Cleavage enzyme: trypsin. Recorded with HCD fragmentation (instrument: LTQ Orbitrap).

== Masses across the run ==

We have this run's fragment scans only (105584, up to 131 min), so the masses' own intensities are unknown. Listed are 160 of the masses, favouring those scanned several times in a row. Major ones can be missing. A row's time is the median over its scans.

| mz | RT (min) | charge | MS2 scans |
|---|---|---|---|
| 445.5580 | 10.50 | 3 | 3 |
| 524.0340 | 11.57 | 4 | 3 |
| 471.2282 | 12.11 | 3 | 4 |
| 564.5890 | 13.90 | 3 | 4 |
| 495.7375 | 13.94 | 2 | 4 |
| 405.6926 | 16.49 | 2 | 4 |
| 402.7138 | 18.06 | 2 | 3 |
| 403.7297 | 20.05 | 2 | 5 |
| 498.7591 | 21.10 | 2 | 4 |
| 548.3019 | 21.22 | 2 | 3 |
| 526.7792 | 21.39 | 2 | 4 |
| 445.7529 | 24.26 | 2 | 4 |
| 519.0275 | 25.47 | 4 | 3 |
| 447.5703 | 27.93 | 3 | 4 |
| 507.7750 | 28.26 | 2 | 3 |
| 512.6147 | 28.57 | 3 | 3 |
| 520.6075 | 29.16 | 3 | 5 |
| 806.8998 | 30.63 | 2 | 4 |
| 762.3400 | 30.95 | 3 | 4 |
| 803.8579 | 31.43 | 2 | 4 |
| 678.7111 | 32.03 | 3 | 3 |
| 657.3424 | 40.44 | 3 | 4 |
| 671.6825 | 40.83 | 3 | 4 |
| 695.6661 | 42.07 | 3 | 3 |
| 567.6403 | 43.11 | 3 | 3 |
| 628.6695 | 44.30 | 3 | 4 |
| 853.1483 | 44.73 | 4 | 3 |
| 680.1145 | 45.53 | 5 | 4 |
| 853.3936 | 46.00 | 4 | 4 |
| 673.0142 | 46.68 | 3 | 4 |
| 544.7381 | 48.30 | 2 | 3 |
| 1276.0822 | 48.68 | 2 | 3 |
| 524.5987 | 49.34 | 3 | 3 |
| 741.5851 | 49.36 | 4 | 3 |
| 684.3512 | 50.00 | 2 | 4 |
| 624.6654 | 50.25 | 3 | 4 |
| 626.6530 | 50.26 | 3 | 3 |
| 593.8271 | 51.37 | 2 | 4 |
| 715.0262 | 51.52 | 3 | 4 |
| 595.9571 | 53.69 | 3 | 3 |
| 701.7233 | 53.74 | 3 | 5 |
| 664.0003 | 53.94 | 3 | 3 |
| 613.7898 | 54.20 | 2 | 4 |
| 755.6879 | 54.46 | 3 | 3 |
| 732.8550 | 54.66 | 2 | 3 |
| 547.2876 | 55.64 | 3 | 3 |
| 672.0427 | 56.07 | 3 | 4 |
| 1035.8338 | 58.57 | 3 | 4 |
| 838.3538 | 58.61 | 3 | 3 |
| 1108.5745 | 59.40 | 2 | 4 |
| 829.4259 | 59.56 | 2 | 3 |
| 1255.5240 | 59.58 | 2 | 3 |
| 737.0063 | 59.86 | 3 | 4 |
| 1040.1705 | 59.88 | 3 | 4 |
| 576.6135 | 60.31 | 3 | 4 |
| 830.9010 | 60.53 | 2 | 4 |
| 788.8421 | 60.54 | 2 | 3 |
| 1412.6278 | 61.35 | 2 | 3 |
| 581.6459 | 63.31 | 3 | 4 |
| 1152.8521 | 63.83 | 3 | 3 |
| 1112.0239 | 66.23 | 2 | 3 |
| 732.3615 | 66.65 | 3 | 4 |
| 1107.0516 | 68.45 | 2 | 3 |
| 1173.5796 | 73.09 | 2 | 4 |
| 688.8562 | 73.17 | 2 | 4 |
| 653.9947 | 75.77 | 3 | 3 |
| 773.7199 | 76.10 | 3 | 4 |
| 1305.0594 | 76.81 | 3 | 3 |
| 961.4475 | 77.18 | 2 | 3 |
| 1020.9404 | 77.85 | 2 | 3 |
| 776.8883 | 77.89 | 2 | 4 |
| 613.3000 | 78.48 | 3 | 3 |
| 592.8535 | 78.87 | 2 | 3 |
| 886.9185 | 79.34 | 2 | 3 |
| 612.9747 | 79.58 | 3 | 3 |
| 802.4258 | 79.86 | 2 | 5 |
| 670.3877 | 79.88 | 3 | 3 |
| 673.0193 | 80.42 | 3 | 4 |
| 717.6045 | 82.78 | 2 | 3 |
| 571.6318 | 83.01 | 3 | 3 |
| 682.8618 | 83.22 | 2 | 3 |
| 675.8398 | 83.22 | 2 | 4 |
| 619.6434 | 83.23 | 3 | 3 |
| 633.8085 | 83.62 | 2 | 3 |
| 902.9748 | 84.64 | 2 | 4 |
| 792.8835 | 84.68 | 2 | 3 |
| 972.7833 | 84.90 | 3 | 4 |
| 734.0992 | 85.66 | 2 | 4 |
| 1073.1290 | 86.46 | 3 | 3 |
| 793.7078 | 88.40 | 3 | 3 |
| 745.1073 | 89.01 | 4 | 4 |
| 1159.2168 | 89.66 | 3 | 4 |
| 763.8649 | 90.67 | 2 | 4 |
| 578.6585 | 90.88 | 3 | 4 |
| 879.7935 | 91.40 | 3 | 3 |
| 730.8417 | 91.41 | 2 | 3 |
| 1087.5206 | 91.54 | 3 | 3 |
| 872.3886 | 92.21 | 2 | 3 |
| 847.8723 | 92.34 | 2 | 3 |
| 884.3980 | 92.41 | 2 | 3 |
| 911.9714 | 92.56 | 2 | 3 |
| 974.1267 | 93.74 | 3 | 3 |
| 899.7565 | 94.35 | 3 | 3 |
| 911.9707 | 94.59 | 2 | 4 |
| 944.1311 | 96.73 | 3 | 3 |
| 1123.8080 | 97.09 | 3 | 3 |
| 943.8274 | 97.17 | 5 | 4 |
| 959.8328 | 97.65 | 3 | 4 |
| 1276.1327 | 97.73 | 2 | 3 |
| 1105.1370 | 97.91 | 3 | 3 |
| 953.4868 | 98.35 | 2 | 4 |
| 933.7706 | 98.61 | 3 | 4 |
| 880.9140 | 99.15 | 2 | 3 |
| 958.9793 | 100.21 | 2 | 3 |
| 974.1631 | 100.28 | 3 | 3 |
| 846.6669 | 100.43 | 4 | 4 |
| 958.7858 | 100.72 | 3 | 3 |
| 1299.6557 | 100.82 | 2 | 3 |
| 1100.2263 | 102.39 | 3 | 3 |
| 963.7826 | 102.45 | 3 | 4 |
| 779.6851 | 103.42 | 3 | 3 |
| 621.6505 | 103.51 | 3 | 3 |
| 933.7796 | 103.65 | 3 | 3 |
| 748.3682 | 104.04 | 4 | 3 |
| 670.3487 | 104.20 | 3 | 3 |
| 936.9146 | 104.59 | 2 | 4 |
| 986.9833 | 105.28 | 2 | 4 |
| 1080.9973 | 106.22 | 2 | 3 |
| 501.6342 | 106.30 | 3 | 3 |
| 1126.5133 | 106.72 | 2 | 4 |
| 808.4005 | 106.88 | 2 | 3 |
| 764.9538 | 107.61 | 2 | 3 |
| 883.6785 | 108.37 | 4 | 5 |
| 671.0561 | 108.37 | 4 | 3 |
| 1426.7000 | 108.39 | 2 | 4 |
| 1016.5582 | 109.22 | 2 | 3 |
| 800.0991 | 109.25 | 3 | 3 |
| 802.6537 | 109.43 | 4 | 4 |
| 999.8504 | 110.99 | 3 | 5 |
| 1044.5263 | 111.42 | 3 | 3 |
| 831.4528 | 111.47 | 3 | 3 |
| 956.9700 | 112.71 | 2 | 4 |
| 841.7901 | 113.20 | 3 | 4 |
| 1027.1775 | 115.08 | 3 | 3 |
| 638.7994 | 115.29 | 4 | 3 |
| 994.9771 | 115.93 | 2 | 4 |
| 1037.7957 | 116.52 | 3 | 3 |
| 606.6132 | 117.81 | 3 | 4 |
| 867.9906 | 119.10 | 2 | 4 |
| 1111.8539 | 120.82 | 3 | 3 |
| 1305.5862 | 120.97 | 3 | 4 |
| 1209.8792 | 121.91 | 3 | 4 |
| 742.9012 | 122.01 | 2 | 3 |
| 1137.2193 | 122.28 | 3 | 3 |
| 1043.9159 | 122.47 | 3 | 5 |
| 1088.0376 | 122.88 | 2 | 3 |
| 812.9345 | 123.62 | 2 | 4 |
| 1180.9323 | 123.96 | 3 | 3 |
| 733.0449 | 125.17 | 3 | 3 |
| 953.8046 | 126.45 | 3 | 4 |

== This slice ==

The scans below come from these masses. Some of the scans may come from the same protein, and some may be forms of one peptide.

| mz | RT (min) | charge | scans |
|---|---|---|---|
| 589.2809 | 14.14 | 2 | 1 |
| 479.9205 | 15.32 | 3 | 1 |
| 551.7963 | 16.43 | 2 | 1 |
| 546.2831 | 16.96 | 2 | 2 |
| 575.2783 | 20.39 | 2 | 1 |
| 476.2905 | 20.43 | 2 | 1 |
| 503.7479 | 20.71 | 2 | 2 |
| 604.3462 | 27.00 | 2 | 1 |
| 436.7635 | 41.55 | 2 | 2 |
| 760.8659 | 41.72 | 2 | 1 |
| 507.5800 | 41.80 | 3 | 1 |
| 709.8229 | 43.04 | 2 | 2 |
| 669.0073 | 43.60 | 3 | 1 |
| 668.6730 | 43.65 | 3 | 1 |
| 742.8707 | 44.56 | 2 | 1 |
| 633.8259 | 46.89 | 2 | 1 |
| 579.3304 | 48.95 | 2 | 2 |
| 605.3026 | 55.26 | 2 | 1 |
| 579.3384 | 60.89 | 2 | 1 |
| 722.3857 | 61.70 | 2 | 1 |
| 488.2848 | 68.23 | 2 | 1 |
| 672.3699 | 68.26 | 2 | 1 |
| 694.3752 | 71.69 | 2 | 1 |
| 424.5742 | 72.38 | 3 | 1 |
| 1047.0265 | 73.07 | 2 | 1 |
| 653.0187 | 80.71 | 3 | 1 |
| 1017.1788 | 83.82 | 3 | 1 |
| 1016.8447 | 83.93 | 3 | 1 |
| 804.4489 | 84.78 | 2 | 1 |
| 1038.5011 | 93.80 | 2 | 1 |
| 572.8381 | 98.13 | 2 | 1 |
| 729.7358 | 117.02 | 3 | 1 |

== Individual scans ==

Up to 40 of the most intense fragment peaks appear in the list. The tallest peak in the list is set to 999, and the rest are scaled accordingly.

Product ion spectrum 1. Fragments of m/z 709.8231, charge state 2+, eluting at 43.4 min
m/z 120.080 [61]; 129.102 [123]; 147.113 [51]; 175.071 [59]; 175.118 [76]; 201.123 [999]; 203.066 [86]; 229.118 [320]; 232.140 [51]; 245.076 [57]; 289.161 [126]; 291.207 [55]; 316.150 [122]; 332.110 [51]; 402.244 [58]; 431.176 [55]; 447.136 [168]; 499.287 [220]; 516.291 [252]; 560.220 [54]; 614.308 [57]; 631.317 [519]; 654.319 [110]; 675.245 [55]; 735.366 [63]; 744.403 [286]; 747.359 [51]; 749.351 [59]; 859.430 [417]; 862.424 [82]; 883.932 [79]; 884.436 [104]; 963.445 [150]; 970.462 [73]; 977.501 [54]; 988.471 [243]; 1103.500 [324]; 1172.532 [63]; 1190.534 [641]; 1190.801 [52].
Putative peptide: N[+0.9840]LSDEDIDNLNR
Conf.: very high
Alternative assignments: n/a
Annotated peaks: 175.118 y1; 289.161 y2; 402.244 y3; 516.291 y4; 631.317 y5; 744.403 y6; 859.430 y7; 988.471 y8; 1103.500 y9; 1190.534 y10; 229.118 b2; 316.150 b3; 431.176 b4; 560.220 b5; 675.245 b6; 970.462 y8-18; 1172.532 y10-18; 201.123 a2; 175.071 int. SD-28; 203.066 int. SD; 245.076 int. DE; 332.110 int. SDE; 447.136 int. SDED

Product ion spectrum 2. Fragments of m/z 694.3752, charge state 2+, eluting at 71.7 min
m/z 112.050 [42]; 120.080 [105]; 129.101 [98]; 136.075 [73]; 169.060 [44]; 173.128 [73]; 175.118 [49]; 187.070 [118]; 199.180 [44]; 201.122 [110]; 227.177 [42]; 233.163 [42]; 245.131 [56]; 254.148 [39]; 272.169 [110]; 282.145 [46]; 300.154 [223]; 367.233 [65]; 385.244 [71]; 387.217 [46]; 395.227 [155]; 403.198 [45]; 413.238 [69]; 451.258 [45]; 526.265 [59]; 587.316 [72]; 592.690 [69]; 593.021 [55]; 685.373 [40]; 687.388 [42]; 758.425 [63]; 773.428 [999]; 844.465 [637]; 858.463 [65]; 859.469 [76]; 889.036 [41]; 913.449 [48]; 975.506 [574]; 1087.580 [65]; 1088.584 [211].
Putative peptide: EGLLMAPAYAVPR
Conf.: very high
Alternative assignments: n/a
Annotated peaks: 175.118 y1; 272.169 y2; 773.428 y7; 387.217 y7^2; 844.465 y8; 975.506 y9; 1088.584 y10; 187.070 b2; 300.154 b3; 413.238 b4; 169.060 b2-18; 282.145 b3-18; 395.227 b4-18; 526.265 b5-18; 385.244 a4; 685.373 precursor-18^2; 245.131 int. LM; 403.198 int. APAY; 136.075 imm(Y)

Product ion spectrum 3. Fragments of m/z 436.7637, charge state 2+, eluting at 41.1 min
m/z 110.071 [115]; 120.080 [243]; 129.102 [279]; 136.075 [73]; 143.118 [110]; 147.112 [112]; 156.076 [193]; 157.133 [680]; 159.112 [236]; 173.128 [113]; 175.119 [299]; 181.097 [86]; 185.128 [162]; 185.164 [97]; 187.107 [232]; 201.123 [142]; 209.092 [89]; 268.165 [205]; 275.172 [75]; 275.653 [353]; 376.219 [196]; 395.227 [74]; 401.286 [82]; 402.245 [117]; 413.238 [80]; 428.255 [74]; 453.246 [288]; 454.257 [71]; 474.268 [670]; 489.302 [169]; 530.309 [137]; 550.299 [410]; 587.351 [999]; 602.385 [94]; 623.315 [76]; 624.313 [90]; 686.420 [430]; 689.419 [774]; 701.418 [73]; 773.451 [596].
Putative peptide: VSVLGLER
Conf.: very high
Alternative assignments: n/a
Annotated peaks: 175.119 y1; 474.268 y4; 587.351 y5; 686.420 y6; 773.451 y7; 187.107 b2; 268.165 b3-18; 159.112 a2; 428.255 precursor-17^2; 413.238 int. LGLE

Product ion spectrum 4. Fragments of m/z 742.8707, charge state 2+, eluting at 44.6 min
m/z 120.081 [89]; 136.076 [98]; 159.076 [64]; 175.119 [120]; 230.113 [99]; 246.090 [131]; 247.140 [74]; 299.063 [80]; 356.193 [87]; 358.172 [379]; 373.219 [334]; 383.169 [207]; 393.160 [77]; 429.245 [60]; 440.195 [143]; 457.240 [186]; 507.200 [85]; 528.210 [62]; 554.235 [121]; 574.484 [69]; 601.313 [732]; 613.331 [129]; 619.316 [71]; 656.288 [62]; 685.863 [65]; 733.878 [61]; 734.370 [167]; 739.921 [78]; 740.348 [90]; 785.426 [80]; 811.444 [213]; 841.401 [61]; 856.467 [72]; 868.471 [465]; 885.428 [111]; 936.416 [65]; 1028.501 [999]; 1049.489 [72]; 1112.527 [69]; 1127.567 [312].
Putative peptide: TGAQVC[+57.0215]GPIPMPTR
Conf.: very high
Alternative assignments: n/a
Annotated peaks: 175.119 y1; 373.219 y3; 601.313 y5; 811.444 y7; 868.471 y8; 1028.501 y9; 1127.567 y10; 159.076 b2; 230.113 b3; 358.172 b4; 457.240 b5; 1112.527 b11; 356.193 y3-17; 619.316 y11-18^2; 429.245 a5

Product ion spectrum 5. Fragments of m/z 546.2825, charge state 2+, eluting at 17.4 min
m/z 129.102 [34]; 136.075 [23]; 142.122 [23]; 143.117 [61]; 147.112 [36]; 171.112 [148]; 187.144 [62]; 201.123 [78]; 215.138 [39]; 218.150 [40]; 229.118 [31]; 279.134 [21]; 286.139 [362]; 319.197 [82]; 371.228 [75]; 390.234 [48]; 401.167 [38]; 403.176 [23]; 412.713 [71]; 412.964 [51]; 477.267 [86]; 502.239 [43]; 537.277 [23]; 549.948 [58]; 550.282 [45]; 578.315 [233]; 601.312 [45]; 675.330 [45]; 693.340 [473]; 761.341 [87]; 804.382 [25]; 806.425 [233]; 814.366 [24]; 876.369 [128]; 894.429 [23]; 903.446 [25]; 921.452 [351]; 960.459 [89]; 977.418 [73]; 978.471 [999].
Putative peptide: IGDLDTSATAK
Conf.: very high
Alternative assignments: n/a
Annotated peaks: 147.112 y1; 218.150 y2; 319.197 y3; 390.234 y4; 477.267 y5; 578.315 y6; 693.340 y7; 806.425 y8; 921.452 y9; 978.471 y10; 171.112 b2; 286.139 b3; 129.102 y1-18; 201.123 y2-17; 675.330 y7-18; 903.446 y9-18; 960.459 y10-18; 143.117 a2; 537.277 precursor-18^2; 229.118 int. DL; 401.167 int. GDLD

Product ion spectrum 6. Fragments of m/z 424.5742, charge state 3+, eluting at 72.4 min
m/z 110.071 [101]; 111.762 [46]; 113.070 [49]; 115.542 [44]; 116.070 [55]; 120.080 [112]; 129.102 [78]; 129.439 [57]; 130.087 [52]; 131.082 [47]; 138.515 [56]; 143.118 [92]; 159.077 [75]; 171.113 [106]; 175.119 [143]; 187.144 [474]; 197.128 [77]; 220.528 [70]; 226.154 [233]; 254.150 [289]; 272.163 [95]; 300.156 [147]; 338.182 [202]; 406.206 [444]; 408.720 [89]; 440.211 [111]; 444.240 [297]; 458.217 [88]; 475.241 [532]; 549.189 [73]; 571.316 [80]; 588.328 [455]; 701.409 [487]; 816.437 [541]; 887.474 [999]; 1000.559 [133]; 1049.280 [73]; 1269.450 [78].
Putative peptide: IGTIADLIHYR
Conf.: very high
Alternative assignments: n/a
Annotated peaks: 175.119 y1; 338.182 y2; 475.241 y3; 588.328 y4; 701.409 y5; 816.437 y6; 408.720 y6^2; 887.474 y7; 444.240 y7^2; 1000.559 y8; 171.113 b2; 272.163 b3; 458.217 y3-17; 254.150 b3-18; 143.118 a2; 131.082 int. GT-28; 159.077 int. GT; 300.156 int. IAD; 110.071 imm(H)

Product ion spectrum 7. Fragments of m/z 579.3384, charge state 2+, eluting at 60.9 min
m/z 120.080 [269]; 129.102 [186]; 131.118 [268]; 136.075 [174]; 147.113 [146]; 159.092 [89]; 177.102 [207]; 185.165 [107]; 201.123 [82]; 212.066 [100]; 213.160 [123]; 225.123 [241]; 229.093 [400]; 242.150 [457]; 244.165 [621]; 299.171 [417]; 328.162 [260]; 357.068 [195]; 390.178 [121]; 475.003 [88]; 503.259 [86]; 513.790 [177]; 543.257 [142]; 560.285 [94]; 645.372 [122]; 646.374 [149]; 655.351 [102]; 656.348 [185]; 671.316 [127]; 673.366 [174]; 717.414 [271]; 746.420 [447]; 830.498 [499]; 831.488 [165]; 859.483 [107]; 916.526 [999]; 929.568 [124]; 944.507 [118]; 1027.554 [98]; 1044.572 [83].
Putative peptide: IQGIGANFIPK
Conf.: very high
Alternative assignments: n/a
Annotated peaks: 147.113 y1; 244.165 y2; 746.420 y7; 916.526 y9; 242.150 b2; 299.171 b3; 129.102 y1-18; 1027.554 y10-17; 225.123 b2-17; 390.178 int. GANF; 120.080 imm(F)

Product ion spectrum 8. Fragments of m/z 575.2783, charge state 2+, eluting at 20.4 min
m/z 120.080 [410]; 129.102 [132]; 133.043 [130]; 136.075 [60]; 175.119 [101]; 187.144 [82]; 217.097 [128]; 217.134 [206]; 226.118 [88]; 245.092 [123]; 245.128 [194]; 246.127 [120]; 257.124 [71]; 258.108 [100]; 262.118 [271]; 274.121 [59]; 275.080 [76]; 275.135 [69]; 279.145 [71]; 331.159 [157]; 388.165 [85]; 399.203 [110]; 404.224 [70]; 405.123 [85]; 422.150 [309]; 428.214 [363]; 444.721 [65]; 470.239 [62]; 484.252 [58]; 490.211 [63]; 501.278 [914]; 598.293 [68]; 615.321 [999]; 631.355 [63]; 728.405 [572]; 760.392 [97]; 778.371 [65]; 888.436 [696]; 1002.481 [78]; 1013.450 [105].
Putative peptide: FNC[+57.0215]INPGATR
Conf.: very high
Alternative assignments: n/a
Annotated peaks: 175.119 y1; 404.224 y4; 501.278 y5; 615.321 y6; 728.405 y7; 888.436 y8; 444.721 y8^2; 1002.481 y9; 262.118 b2; 422.150 b3; 484.252 y5-17; 598.293 y6-17; 245.092 b2-17; 405.123 b3-17; 226.118 int. PGA; 246.127 int. C[+57.0215]I-28; 274.121 int. C[+57.0215]I; 275.080 int. NC[+57.0215]; 388.165 int. NC[+57.0215]I; 120.080 imm(F); 133.043 imm(C(cam))

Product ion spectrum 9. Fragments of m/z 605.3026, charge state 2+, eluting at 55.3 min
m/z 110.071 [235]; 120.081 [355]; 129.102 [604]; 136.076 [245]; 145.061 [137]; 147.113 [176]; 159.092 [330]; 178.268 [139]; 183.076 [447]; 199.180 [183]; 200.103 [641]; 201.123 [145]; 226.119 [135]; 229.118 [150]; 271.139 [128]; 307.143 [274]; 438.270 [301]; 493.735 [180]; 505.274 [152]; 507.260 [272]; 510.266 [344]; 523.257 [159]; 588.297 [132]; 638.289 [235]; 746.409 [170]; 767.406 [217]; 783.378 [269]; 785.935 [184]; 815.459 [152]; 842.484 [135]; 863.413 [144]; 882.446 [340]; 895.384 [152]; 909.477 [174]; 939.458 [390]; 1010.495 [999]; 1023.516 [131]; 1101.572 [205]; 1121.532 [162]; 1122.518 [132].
Putative peptide: AQAGDFLSLC[+57.0215]K
Conf.: very high
Alternative assignments: n/a
Annotated peaks: 147.113 y1; 307.143 y2; 507.260 y4; 767.406 y6; 882.446 y7; 939.458 y8; 1010.495 y9; 200.103 b2; 271.139 b3; 129.102 y1-18; 1121.532 y10-17; 183.076 b2-17; 201.123 int. LS; 120.081 imm(F)

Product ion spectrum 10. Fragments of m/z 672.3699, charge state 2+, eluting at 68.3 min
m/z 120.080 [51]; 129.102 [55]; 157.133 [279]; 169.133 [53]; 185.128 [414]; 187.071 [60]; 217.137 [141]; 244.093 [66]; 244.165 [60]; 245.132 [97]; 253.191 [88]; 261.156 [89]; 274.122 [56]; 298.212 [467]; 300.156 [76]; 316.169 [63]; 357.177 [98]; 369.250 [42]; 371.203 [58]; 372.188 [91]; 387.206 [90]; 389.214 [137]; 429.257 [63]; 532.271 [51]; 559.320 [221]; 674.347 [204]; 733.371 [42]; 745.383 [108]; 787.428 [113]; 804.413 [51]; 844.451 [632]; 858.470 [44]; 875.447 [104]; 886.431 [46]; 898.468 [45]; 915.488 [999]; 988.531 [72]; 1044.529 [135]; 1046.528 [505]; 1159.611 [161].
Putative peptide: ALLMAGIDGIQNK
Conf.: very high
Alternative assignments: n/a
Annotated peaks: 261.156 y2; 389.214 y3; 559.320 y5; 674.347 y6; 787.428 y7; 844.451 y8; 915.488 y9; 1046.528 y10; 1159.611 y11; 185.128 b2; 298.212 b3; 429.257 b4; 129.102 y1-18; 371.203 y3-18; 372.188 y3-17; 898.468 y9-17; 157.133 a2; 217.137 int. LM-28; 245.132 int. LM; 316.169 int. LMA; 357.177 int. AGID

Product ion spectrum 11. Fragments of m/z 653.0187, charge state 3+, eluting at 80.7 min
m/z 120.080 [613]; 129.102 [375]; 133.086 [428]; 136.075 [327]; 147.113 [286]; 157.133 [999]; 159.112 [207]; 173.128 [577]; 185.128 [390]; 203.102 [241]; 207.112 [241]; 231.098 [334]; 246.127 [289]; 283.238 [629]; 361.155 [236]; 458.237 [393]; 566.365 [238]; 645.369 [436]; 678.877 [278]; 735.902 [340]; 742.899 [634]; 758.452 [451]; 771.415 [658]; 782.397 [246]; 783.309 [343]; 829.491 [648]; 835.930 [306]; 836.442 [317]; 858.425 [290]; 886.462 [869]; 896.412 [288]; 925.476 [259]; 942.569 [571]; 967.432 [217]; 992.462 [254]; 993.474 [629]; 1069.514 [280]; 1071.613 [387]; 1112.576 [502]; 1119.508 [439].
Putative peptide: ALTEANGDIELAIDNLRK selected as M+1
Conf.: very high
Alternative assignments: n/a
Annotated peaks: 147.113 y1; 645.369 y5; 758.452 y6; 829.491 y7; 942.569 y8; 1071.613 y9; 678.877 y12^2; 735.902 y13^2; 771.415 y14^2; 835.930 y15^2; 886.462 y16^2; 185.128 b2; 129.102 y1-18; 157.133 a2; 203.102 int. TE-28; 231.098 int. TE

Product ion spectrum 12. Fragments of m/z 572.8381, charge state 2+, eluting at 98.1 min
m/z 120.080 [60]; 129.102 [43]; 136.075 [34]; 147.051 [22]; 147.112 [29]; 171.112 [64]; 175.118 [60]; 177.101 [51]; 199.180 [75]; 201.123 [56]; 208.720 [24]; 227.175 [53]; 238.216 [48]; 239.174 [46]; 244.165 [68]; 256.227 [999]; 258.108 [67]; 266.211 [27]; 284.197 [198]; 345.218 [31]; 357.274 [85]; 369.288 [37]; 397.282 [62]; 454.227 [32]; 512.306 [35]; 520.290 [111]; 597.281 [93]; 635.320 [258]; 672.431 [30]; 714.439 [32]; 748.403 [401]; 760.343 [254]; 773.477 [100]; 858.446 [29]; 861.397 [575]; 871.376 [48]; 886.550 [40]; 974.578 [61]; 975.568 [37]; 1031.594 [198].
Putative peptide: IGLLLDMTLR
Conf.: high
Alternative assignments: n/a
Annotated peaks: 175.118 y1; 520.290 y4; 635.320 y5; 748.403 y6; 974.578 y8; 1031.594 y9; 171.112 b2; 284.197 b3; 397.282 b4; 369.288 a4

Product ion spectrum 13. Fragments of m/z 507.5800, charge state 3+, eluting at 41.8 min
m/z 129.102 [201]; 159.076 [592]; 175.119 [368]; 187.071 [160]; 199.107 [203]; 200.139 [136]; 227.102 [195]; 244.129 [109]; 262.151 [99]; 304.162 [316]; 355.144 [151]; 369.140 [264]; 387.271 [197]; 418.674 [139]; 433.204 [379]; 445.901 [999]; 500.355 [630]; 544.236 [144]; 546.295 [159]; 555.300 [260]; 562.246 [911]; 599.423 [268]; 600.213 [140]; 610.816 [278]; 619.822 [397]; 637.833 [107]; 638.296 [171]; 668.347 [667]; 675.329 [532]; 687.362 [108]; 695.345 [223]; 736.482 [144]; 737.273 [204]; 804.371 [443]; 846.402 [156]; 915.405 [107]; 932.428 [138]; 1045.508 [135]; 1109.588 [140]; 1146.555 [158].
Putative peptide: MDKTLQELEEER
Conf.: very high
Alternative assignments: n/a
Annotated peaks: 175.119 y1; 304.162 y2; 433.204 y3; 562.246 y4; 675.329 y5; 804.371 y6; 932.428 y7; 1045.508 y8; 1146.555 y9; 637.833 y10^2; 695.345 y11^2; 846.402 b7; 544.236 y4-18; 915.405 y7-17

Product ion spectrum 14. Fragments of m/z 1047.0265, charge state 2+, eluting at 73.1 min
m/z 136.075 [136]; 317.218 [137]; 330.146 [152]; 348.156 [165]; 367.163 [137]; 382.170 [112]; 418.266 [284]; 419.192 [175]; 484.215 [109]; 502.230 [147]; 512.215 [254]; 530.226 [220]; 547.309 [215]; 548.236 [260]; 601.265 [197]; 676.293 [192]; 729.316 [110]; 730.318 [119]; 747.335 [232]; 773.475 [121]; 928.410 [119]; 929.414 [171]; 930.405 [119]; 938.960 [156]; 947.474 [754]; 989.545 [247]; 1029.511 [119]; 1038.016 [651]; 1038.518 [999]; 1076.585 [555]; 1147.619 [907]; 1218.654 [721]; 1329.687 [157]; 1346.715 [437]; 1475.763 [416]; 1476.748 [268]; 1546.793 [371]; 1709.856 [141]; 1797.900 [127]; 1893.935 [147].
Putative peptide: QAPSYAEQAASTDLLETGIK
Conf.: very high
Alternative assignments: n/a
Annotated peaks: 317.218 y3; 418.266 y4; 547.309 y5; 773.475 y7; 989.545 y9; 1076.585 y10; 1147.619 y11; 1218.654 y12; 1346.715 y13; 1475.763 y14; 1546.793 y15; 1709.856 y16; 1893.935 y18; 947.474 y18^2; 747.335 b7; 1329.687 y13-17; 938.960 y18-17^2; 367.163 b4-17; 530.226 b5-17; 601.265 b6-17; 729.316 b7-18; 928.410 b9-18; 1038.016 precursor-18^2; 1038.518 precursor-17^2; 330.146 int. PSY-18; 348.156 int. PSY; 419.192 int. APSY; 548.236 int. PSYAE; 676.293 int. PSYAEQ; 136.075 imm(Y)

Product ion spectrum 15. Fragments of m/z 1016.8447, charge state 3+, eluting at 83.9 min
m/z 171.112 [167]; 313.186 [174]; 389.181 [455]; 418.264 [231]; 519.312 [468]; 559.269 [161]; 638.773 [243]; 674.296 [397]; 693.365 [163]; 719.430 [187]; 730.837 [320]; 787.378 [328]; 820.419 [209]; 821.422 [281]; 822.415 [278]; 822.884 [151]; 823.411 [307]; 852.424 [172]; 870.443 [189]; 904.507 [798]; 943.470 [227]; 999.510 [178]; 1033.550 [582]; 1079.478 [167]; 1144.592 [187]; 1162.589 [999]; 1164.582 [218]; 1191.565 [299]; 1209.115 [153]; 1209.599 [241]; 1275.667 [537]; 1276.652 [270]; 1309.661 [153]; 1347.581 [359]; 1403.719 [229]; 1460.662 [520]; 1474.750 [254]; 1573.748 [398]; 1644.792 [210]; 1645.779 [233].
Putative peptide: AVMEAESSADREALLAQLEEGQTVTGTIK selected as M+1
Conf.: very high
Alternative assignments: n/a
Annotated peaks: 418.264 y4; 519.312 y5; 719.430 y7; 904.507 y9; 1033.550 y10; 1162.589 y11; 1275.667 y12; 1403.719 y13; 1474.750 y14; 1209.115 y23^2; 171.112 b2; 638.773 b12^2; 1347.581 b13; 674.296 b13^2; 1460.662 b14; 730.837 b14^2; 1573.748 b15; 787.378 b15^2; 1644.792 b16; 943.470 b18^2; 1144.592 y11-18; 693.365 y13-18^2; 313.186 int. LAQ

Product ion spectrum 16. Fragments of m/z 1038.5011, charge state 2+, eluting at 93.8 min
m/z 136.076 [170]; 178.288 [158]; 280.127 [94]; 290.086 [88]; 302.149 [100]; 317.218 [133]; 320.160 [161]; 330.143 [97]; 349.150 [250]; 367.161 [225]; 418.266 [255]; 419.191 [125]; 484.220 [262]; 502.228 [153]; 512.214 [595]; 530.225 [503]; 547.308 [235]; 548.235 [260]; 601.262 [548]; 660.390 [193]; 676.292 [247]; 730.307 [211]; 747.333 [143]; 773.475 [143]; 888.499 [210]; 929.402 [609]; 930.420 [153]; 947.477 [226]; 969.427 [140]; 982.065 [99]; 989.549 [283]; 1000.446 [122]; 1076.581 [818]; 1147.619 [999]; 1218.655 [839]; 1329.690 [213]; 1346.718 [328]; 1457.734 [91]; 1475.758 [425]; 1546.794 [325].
Compared with scan 14, this peptide measures about 17.05 Da lighter. The peaks in common include that scan's y9, y10, y11, y12, y13, y14, y15 and y18^2.
Putative peptide: [-17.0265]-QAPSYAEQAASTDLLETGIK
Conf.: high
Alternative assignments: n/a
Annotated peaks: 317.218 y3; 418.266 y4; 547.308 y5; 660.390 y6; 773.475 y7; 888.499 y8; 989.549 y9; 1076.581 y10; 1147.619 y11; 1218.655 y12; 1346.718 y13; 1475.758 y14; 1546.794 y15; 947.477 y18^2; 280.127 b3; 367.161 b4; 530.225 b5; 601.262 b6; 730.307 b7; 929.402 b9; 1000.446 b10; 1329.690 y13-17; 1457.734 y14-18; 349.150 b4-18; 512.214 b5-18; 502.228 a5; 419.191 int. APSY; 548.235 int. PSYAE; 676.292 int. PSYAEQ; 136.076 imm(Y)

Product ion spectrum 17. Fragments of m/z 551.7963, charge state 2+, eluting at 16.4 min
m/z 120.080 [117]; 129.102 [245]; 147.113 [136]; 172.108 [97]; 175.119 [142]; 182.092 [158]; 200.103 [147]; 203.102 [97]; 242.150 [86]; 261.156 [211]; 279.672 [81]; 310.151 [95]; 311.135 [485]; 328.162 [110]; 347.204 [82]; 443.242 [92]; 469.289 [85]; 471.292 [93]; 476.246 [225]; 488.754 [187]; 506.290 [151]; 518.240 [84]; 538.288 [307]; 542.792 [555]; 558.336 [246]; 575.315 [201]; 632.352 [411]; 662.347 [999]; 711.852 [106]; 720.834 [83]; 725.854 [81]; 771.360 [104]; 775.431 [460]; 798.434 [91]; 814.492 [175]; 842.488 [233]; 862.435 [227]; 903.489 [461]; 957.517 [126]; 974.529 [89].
Putative peptide: QAQISVETAR
Conf.: very high
Alternative assignments: n/a
Annotated peaks: 175.119 y1; 347.204 y3; 476.246 y4; 575.315 y5; 662.347 y6; 775.431 y7; 903.489 y8; 974.529 y9; 200.103 b2; 328.162 b3; 443.242 y8-18^2; 182.092 b2-18; 310.151 b3-18; 311.135 b3-17; 172.108 a2; 542.792 precursor-18^2; 242.150 int. QI

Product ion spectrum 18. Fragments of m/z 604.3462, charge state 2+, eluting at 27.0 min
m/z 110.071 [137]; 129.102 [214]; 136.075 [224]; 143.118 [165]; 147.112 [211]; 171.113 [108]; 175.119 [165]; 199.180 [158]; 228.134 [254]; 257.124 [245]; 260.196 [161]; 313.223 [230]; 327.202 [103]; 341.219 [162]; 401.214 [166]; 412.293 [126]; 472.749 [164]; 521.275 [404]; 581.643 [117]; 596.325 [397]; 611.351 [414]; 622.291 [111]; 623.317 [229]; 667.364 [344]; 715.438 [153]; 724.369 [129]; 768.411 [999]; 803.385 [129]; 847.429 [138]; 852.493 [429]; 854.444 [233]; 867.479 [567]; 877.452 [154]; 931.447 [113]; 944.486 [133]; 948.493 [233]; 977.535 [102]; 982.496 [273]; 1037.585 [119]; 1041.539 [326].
Putative peptide: GIGLVTAGGGHIR
Conf.: very high
Alternative assignments: n/a
Annotated peaks: 175.119 y1; 596.325 y6; 667.364 y7; 768.411 y8; 867.479 y9; 1037.585 y11; 171.113 b2; 228.134 b3; 341.219 b4; 143.118 a2; 313.223 a4; 110.071 imm(H)

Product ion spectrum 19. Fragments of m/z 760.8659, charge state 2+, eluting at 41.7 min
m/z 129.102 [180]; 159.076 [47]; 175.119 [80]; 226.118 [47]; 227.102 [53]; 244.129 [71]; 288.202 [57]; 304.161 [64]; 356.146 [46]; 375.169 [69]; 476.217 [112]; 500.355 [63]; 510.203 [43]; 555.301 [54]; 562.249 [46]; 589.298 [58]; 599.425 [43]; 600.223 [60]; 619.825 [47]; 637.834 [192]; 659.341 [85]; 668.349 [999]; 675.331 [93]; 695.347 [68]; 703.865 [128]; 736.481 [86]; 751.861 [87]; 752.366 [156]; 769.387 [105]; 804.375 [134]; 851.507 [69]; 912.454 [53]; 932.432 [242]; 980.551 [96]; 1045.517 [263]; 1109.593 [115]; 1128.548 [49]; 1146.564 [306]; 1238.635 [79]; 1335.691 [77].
The same neutral mass as scan 13, in a different charge state and at about the same time. The peaks in common include scan 13's y4, y5, y6, y7, y8, y9, y10^2 and y11^2.
Putative peptide: MDKTLQELEEER
Conf.: very high
Alternative assignments: n/a
Annotated peaks: 175.119 y1; 304.161 y2; 562.249 y4; 675.331 y5; 804.375 y6; 932.432 y7; 1045.517 y8; 1146.564 y9; 637.834 y10^2; 695.347 y11^2; 375.169 b3; 476.217 b4; 589.298 b5; 1128.548 y9-18; 751.861 precursor-18^2; 244.129 int. DK; 752.366 precursor-18^2 M+1

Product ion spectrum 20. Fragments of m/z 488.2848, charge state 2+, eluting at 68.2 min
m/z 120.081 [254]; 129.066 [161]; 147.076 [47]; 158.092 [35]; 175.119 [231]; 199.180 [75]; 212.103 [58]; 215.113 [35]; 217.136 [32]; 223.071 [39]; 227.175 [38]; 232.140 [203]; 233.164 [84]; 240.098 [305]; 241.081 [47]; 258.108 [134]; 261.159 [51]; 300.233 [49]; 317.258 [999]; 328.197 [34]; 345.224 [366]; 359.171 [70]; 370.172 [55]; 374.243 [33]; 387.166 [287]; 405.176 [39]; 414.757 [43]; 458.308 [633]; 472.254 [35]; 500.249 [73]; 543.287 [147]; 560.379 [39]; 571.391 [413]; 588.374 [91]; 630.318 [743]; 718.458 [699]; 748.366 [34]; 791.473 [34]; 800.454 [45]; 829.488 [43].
Putative peptide: EQFLLLGR
Conf.: very high
Alternative assignments: n/a
Annotated peaks: 175.119 y1; 232.140 y2; 345.224 y3; 458.308 y4; 571.391 y5; 718.458 y6; 258.108 b2; 405.176 b3; 158.092 y1-17; 215.113 y2-17; 328.197 y3-17; 829.488 y7-17; 240.098 b2-18; 241.081 b2-17; 387.166 b3-18; 500.249 b4-18; 199.180 int. LL-28; 227.175 int. LL; 233.164 int. FL-28; 261.159 int. FL; 374.243 int. FLL; 120.081 imm(F)

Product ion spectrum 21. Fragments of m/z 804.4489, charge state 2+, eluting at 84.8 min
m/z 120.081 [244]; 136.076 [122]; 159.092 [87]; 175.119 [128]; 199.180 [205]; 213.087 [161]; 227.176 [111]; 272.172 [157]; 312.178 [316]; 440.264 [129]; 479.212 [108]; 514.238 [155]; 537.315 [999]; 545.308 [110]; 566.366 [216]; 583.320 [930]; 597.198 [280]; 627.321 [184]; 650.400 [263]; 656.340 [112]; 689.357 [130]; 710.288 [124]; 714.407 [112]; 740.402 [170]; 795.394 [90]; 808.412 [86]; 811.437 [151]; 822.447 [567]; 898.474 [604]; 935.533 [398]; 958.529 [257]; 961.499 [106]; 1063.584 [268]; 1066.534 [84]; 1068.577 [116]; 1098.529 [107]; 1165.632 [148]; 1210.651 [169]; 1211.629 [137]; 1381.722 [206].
Putative peptide: LLGNFQLGDIPPAPR
Conf.: very high
Alternative assignments: n/a
Annotated peaks: 175.119 y1; 272.172 y2; 440.264 y4; 537.315 y5; 650.400 y6; 822.447 y8; 935.533 y9; 1063.584 y10; 1210.651 y11; 1381.722 y13; 227.176 b2; 545.308 b5; 656.340 b6-17; 199.180 a2; 120.081 imm(F)

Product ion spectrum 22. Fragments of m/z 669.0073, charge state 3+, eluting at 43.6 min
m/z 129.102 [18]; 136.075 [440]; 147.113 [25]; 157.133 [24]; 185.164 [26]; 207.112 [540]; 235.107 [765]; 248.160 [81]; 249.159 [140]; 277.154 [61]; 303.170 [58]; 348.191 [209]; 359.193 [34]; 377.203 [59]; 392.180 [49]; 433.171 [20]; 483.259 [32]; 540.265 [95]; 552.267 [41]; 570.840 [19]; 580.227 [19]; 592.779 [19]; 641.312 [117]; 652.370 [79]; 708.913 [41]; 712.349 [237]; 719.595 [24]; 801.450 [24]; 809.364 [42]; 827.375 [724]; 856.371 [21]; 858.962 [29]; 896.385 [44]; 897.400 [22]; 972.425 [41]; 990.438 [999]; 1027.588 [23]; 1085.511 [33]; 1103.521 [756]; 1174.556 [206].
Putative peptide: DGDDGQIYIVQARPETVK selected as M+1
Conf.: high
Alternative assignments: n/a
Annotated peaks: 147.113 y1; 1027.588 y9; 570.840 y10^2; 652.370 y11^2; 708.913 y12^2; 801.450 y14^2; 858.962 y15^2; 129.102 y1-18; 136.075 imm(Y)

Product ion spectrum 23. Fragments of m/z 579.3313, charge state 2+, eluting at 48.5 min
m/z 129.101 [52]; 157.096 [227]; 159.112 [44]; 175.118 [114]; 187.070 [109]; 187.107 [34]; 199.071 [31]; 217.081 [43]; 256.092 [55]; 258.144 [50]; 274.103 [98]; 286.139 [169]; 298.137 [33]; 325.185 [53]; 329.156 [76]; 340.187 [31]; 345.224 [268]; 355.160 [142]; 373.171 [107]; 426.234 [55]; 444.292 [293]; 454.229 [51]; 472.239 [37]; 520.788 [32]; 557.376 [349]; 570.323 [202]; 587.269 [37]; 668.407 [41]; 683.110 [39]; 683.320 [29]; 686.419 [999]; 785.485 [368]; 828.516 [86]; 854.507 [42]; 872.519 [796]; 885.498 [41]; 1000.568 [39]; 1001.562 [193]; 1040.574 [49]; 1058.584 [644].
Putative peptide: VGESVEIVGIR
Conf.: very high
Alternative assignments: n/a
Annotated peaks: 175.118 y1; 345.224 y3; 444.292 y4; 557.376 y5; 686.419 y6; 785.485 y7; 872.519 y8; 1001.562 y9; 1058.584 y10; 157.096 b2; 286.139 b3; 373.171 b4; 472.239 b5; 668.407 y6-18; 854.507 y8-18; 1040.574 y10-18; 520.788 y10-18^2; 355.160 b4-18; 454.229 b5-18; 129.101 a2; 258.144 a3; 570.323 precursor-18^2; 159.112 int. SV-28; 187.070 int. GE; 187.107 int. SV; 199.071 int. ES-18; 217.081 int. ES; 256.092 int. GES-18; 274.103 int. GES

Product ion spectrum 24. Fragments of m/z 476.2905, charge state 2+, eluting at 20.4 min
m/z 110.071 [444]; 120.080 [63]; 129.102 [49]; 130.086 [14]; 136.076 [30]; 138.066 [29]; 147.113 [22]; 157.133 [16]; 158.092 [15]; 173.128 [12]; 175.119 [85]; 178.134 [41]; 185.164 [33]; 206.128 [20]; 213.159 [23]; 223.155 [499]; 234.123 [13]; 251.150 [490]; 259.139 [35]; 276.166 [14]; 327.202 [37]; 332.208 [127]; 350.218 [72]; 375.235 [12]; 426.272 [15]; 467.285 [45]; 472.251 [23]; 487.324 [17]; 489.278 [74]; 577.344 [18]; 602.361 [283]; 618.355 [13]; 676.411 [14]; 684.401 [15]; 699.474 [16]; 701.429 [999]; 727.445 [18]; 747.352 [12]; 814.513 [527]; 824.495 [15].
Putative peptide: HLVINVTR
Conf.: very high
Alternative assignments: n/a
Annotated peaks: 175.119 y1; 276.166 y2; 375.235 y3; 489.278 y4; 602.361 y5; 701.429 y6; 814.513 y7; 251.150 b2; 350.218 b3; 577.344 b5; 676.411 b6; 158.092 y1-17; 259.139 y2-17; 472.251 y4-17; 684.401 y6-17; 332.208 b3-18; 223.155 a2; 467.285 precursor-18^2; 185.164 int. LV-28; 213.159 int. LV; 327.202 int. VIN; 426.272 int. VINV; 110.071 imm(H)

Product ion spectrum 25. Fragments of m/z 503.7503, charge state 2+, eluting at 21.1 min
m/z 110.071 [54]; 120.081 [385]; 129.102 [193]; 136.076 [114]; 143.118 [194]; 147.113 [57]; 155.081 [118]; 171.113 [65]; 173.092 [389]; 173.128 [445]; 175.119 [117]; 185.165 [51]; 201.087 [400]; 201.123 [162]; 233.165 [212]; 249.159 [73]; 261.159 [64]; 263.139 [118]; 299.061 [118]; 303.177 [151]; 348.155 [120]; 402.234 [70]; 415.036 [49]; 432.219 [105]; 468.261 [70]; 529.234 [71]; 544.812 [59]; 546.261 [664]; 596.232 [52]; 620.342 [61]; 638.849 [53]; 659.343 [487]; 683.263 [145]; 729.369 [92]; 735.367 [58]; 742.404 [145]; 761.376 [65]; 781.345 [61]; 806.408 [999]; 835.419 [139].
Putative peptide: AEFLNEQR
Conf.: very high
Alternative assignments: n/a
Annotated peaks: 175.119 y1; 303.177 y2; 432.219 y3; 546.261 y4; 659.343 y5; 806.408 y6; 201.087 b2; 348.155 b3; 529.234 y4-17; 173.092 a2; 233.165 int. FL-28; 261.159 int. FL; 120.081 imm(F)

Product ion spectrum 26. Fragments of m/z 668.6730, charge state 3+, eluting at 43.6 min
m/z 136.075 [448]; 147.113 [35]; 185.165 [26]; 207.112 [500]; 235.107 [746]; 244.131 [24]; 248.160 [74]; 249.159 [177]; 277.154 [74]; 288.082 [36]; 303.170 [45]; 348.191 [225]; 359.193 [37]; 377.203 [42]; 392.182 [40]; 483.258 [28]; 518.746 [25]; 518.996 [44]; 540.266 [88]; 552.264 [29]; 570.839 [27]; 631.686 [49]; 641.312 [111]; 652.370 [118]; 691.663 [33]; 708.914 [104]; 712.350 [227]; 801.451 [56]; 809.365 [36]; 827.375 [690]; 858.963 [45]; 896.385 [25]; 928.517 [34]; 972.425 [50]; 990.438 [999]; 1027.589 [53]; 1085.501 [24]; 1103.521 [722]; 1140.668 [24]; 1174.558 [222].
Putative peptide: DGDDGQIYIVQARPETVK
Conf.: high
Alternative assignments: n/a
Annotated peaks: 147.113 y1; 928.517 y8; 1027.589 y9; 1140.668 y10; 570.839 y10^2; 652.370 y11^2; 708.914 y12^2; 801.451 y14^2; 858.963 y15^2; 288.082 b3; 136.075 imm(Y)
Probably mixed in: YALYDATYETK (2+, m/z 669.32): 235.107 b2; 248.160 y2; 348.191 b3; 377.203 y3; 540.266 y4; 641.312 y5; 712.350 y6; 827.375 y7; 990.438 y8; 1103.521 y9; 1174.558 y10

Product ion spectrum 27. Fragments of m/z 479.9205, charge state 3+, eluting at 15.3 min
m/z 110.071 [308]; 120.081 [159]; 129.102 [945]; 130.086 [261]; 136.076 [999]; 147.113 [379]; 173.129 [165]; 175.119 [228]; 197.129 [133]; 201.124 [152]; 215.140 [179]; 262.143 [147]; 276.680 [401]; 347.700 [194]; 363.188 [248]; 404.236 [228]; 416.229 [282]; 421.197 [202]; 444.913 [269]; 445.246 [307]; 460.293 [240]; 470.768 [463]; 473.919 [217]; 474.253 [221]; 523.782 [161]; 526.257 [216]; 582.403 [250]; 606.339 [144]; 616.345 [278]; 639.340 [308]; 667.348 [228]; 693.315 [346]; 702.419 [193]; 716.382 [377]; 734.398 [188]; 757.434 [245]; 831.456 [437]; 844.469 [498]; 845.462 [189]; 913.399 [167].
Putative peptide: KVAIIGYGSQGHAH
Conf.: low
Alternative assignments: n/a
Annotated peaks: 421.197 y4; 693.315 y7; 913.399 y9; 582.403 b6; 606.339 b12^2; 473.919 precursor-18^3; 474.253 precursor-17^3; 110.071 imm(H); 136.076 imm(Y)

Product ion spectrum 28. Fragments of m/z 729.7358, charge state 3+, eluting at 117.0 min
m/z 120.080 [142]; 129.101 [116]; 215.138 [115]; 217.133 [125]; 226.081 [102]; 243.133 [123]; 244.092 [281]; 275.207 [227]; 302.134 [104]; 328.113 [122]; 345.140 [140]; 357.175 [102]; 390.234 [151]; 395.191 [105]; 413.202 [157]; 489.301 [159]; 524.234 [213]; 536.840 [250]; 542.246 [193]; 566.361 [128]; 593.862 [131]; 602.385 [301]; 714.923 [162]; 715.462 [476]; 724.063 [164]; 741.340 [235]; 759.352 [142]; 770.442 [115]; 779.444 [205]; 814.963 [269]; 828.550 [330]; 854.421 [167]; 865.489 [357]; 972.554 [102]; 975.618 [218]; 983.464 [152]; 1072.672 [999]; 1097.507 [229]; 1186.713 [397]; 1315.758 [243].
Putative peptide: QDTLTAELENPFILLVDKK
Conf.: very high
Alternative assignments: n/a
Annotated peaks: 275.207 y2; 390.234 y3; 489.301 y4; 602.385 y5; 715.462 y6; 828.550 y7; 975.618 y8; 1072.672 y9; 536.840 y9^2; 1186.713 y10; 593.862 y10^2; 1315.758 y11; 714.923 y12^2; 779.444 y13^2; 814.963 y14^2; 865.489 y15^2; 972.554 y17^2; 244.092 b2; 345.140 b3; 759.352 b7; 129.101 y1-18; 770.442 y13-18^2; 226.081 b2-18; 328.113 b3-17; 542.246 b5-17; 741.340 b7-18; 854.421 b8-18; 983.464 b9-18; 1097.507 b10-18; 724.063 precursor-17^3; 215.138 int. TL; 243.133 int. EL; 302.134 int. TAE; 357.175 int. LEN; 120.080 imm(F)

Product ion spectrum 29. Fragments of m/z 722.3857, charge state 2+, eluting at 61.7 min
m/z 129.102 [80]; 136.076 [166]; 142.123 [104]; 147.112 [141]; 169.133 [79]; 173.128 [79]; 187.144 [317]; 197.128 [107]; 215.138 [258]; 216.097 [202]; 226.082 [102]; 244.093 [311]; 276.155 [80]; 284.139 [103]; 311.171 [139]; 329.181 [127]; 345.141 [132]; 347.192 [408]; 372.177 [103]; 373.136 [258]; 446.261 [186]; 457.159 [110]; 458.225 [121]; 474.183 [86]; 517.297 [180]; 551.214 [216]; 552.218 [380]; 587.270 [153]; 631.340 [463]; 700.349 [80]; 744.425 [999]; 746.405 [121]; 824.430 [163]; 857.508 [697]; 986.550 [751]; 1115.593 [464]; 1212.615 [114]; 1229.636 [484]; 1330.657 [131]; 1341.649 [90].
Putative peptide: LTNEEILNAVAEK
Conf.: very high
Alternative assignments: n/a
Annotated peaks: 147.112 y1; 276.155 y2; 347.192 y3; 446.261 y4; 517.297 y5; 631.340 y6; 744.425 y7; 857.508 y8; 986.550 y9; 1115.593 y10; 1229.636 y11; 215.138 b2; 329.181 b3; 458.225 b4; 587.270 b5; 700.349 b6; 129.102 y1-18; 1212.615 y11-17; 197.128 b2-18; 311.171 b3-18; 187.144 a2; 216.097 int. TN; 226.082 int. NE-18; 244.093 int. NE; 345.141 int. TNE; 372.177 int. EEI; 373.136 int. NEE; 474.183 int. TNEE

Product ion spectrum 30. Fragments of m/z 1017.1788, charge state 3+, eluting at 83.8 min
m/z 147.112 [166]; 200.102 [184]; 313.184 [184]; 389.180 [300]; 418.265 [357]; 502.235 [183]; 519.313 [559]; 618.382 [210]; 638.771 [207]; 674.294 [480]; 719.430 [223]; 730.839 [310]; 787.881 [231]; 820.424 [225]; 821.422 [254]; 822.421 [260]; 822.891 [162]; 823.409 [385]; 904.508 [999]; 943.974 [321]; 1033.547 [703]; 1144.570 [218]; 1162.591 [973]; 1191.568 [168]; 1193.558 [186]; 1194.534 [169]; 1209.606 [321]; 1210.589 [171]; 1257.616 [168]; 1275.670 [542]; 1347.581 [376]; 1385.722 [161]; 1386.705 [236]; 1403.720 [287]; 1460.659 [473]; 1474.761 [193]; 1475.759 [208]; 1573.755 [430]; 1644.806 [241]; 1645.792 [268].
Putative peptide: AVMEAESSADREALLAQLEEGQTVTGTIK selected as M+2
Conf.: very high
Alternative assignments: n/a
Annotated peaks: 147.112 y1; 418.265 y4; 519.313 y5; 618.382 y6; 719.430 y7; 904.508 y9; 1033.547 y10; 1162.591 y11; 1275.670 y12; 1403.720 y13; 1474.761 y14; 502.235 b5; 638.771 b12^2; 1347.581 b13; 674.294 b13^2; 1460.659 b14; 730.839 b14^2; 1573.755 b15; 1644.806 b16; 822.891 b16^2; 1144.570 y11-18; 1385.722 y13-18; 1386.705 y13-17; 200.102 int. AQ; 313.184 int. LAQ; 1475.759 y14 M+1

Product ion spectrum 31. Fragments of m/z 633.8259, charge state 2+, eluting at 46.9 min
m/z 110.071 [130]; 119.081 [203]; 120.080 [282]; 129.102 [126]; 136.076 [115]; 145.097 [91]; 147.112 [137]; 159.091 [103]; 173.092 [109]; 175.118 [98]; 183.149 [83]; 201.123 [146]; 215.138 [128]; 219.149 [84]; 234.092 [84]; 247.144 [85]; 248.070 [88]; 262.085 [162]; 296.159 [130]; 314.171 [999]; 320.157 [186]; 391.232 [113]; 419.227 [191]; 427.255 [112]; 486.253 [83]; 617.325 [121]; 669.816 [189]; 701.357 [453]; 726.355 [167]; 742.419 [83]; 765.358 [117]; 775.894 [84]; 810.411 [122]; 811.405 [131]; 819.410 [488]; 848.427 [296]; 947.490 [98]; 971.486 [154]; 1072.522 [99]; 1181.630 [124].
Putative peptide: TAFVFPGQGSQK
Conf.: very high
Alternative assignments: n/a
Annotated peaks: 147.112 y1; 701.357 y7; 947.490 y9; 173.092 b2; 320.157 b3; 419.227 b4; 848.427 b8; 129.102 y1-18; 145.097 a2; 391.232 a4; 120.080 imm(F)

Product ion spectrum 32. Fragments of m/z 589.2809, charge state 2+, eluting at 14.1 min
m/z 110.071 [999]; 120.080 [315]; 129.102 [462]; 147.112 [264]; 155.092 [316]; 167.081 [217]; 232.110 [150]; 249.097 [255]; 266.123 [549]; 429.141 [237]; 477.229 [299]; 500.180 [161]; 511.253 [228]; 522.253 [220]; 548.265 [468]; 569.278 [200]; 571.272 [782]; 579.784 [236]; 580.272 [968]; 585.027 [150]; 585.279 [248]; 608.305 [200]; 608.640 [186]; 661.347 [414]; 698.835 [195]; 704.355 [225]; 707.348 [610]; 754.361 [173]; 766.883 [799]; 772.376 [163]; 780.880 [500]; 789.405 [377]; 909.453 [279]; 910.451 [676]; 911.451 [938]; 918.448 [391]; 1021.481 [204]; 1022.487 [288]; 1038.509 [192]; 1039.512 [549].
Putative peptide: QMEGALASNEK
Conf.: very high
Alternative assignments: n/a
Annotated peaks: 147.112 y1; 477.229 y4; 548.265 y5; 661.347 y6; 789.405 y8; 918.448 y9; 129.102 y1-18; 266.123 y5-17^2; 772.376 y8-17; 429.141 b4-17; 500.180 b5-17; 232.110 a2; 580.272 precursor-18^2

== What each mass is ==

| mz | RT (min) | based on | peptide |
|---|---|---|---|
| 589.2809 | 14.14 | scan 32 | QMEGALASNEK |
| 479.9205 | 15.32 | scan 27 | KVAIIGYGSQGHAH (uncertain) |
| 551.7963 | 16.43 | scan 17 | QAQISVETAR |
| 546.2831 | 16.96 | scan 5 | IGDLDTSATAK |
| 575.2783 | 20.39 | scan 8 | FNC[+57.0215]INPGATR |
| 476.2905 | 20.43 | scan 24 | HLVINVTR |
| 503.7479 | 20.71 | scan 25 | AEFLNEQR |
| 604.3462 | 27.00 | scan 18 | GIGLVTAGGGHIR |
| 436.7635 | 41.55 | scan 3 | VSVLGLER |
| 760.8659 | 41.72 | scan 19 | MDKTLQELEEER |
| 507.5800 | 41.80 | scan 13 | MDKTLQELEEER |
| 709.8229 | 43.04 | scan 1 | N[+0.9840]LSDEDIDNLNR |
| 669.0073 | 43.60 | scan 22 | DGDDGQIYIVQARPETVK selected as M+1 |
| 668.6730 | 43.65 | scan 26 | DGDDGQIYIVQARPETVK |
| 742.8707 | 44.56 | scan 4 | TGAQVC[+57.0215]GPIPMPTR |
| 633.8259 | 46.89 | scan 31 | TAFVFPGQGSQK |
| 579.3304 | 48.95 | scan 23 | VGESVEIVGIR |
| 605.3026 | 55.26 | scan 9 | AQAGDFLSLC[+57.0215]K |
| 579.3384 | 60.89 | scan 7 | IQGIGANFIPK |
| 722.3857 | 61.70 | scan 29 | LTNEEILNAVAEK |
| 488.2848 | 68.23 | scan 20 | EQFLLLGR |
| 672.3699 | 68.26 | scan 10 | ALLMAGIDGIQNK |
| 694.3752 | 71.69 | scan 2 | EGLLMAPAYAVPR |
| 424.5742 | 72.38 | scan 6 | IGTIADLIHYR |
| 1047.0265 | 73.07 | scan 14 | QAPSYAEQAASTDLLETGIK |
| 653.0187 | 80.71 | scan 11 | ALTEANGDIELAIDNLRK selected as M+1 |
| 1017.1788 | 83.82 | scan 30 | AVMEAESSADREALLAQLEEGQTVTGTIK selected as M+2 |
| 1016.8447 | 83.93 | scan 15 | AVMEAESSADREALLAQLEEGQTVTGTIK selected as M+1 |
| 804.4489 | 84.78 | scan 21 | LLGNFQLGDIPPAPR |
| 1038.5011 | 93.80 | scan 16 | [-17.0265]-QAPSYAEQAASTDLLETGIK |
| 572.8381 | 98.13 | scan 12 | IGLLLDMTLR |
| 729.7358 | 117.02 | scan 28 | QDTLTAELENPFILLVDKK |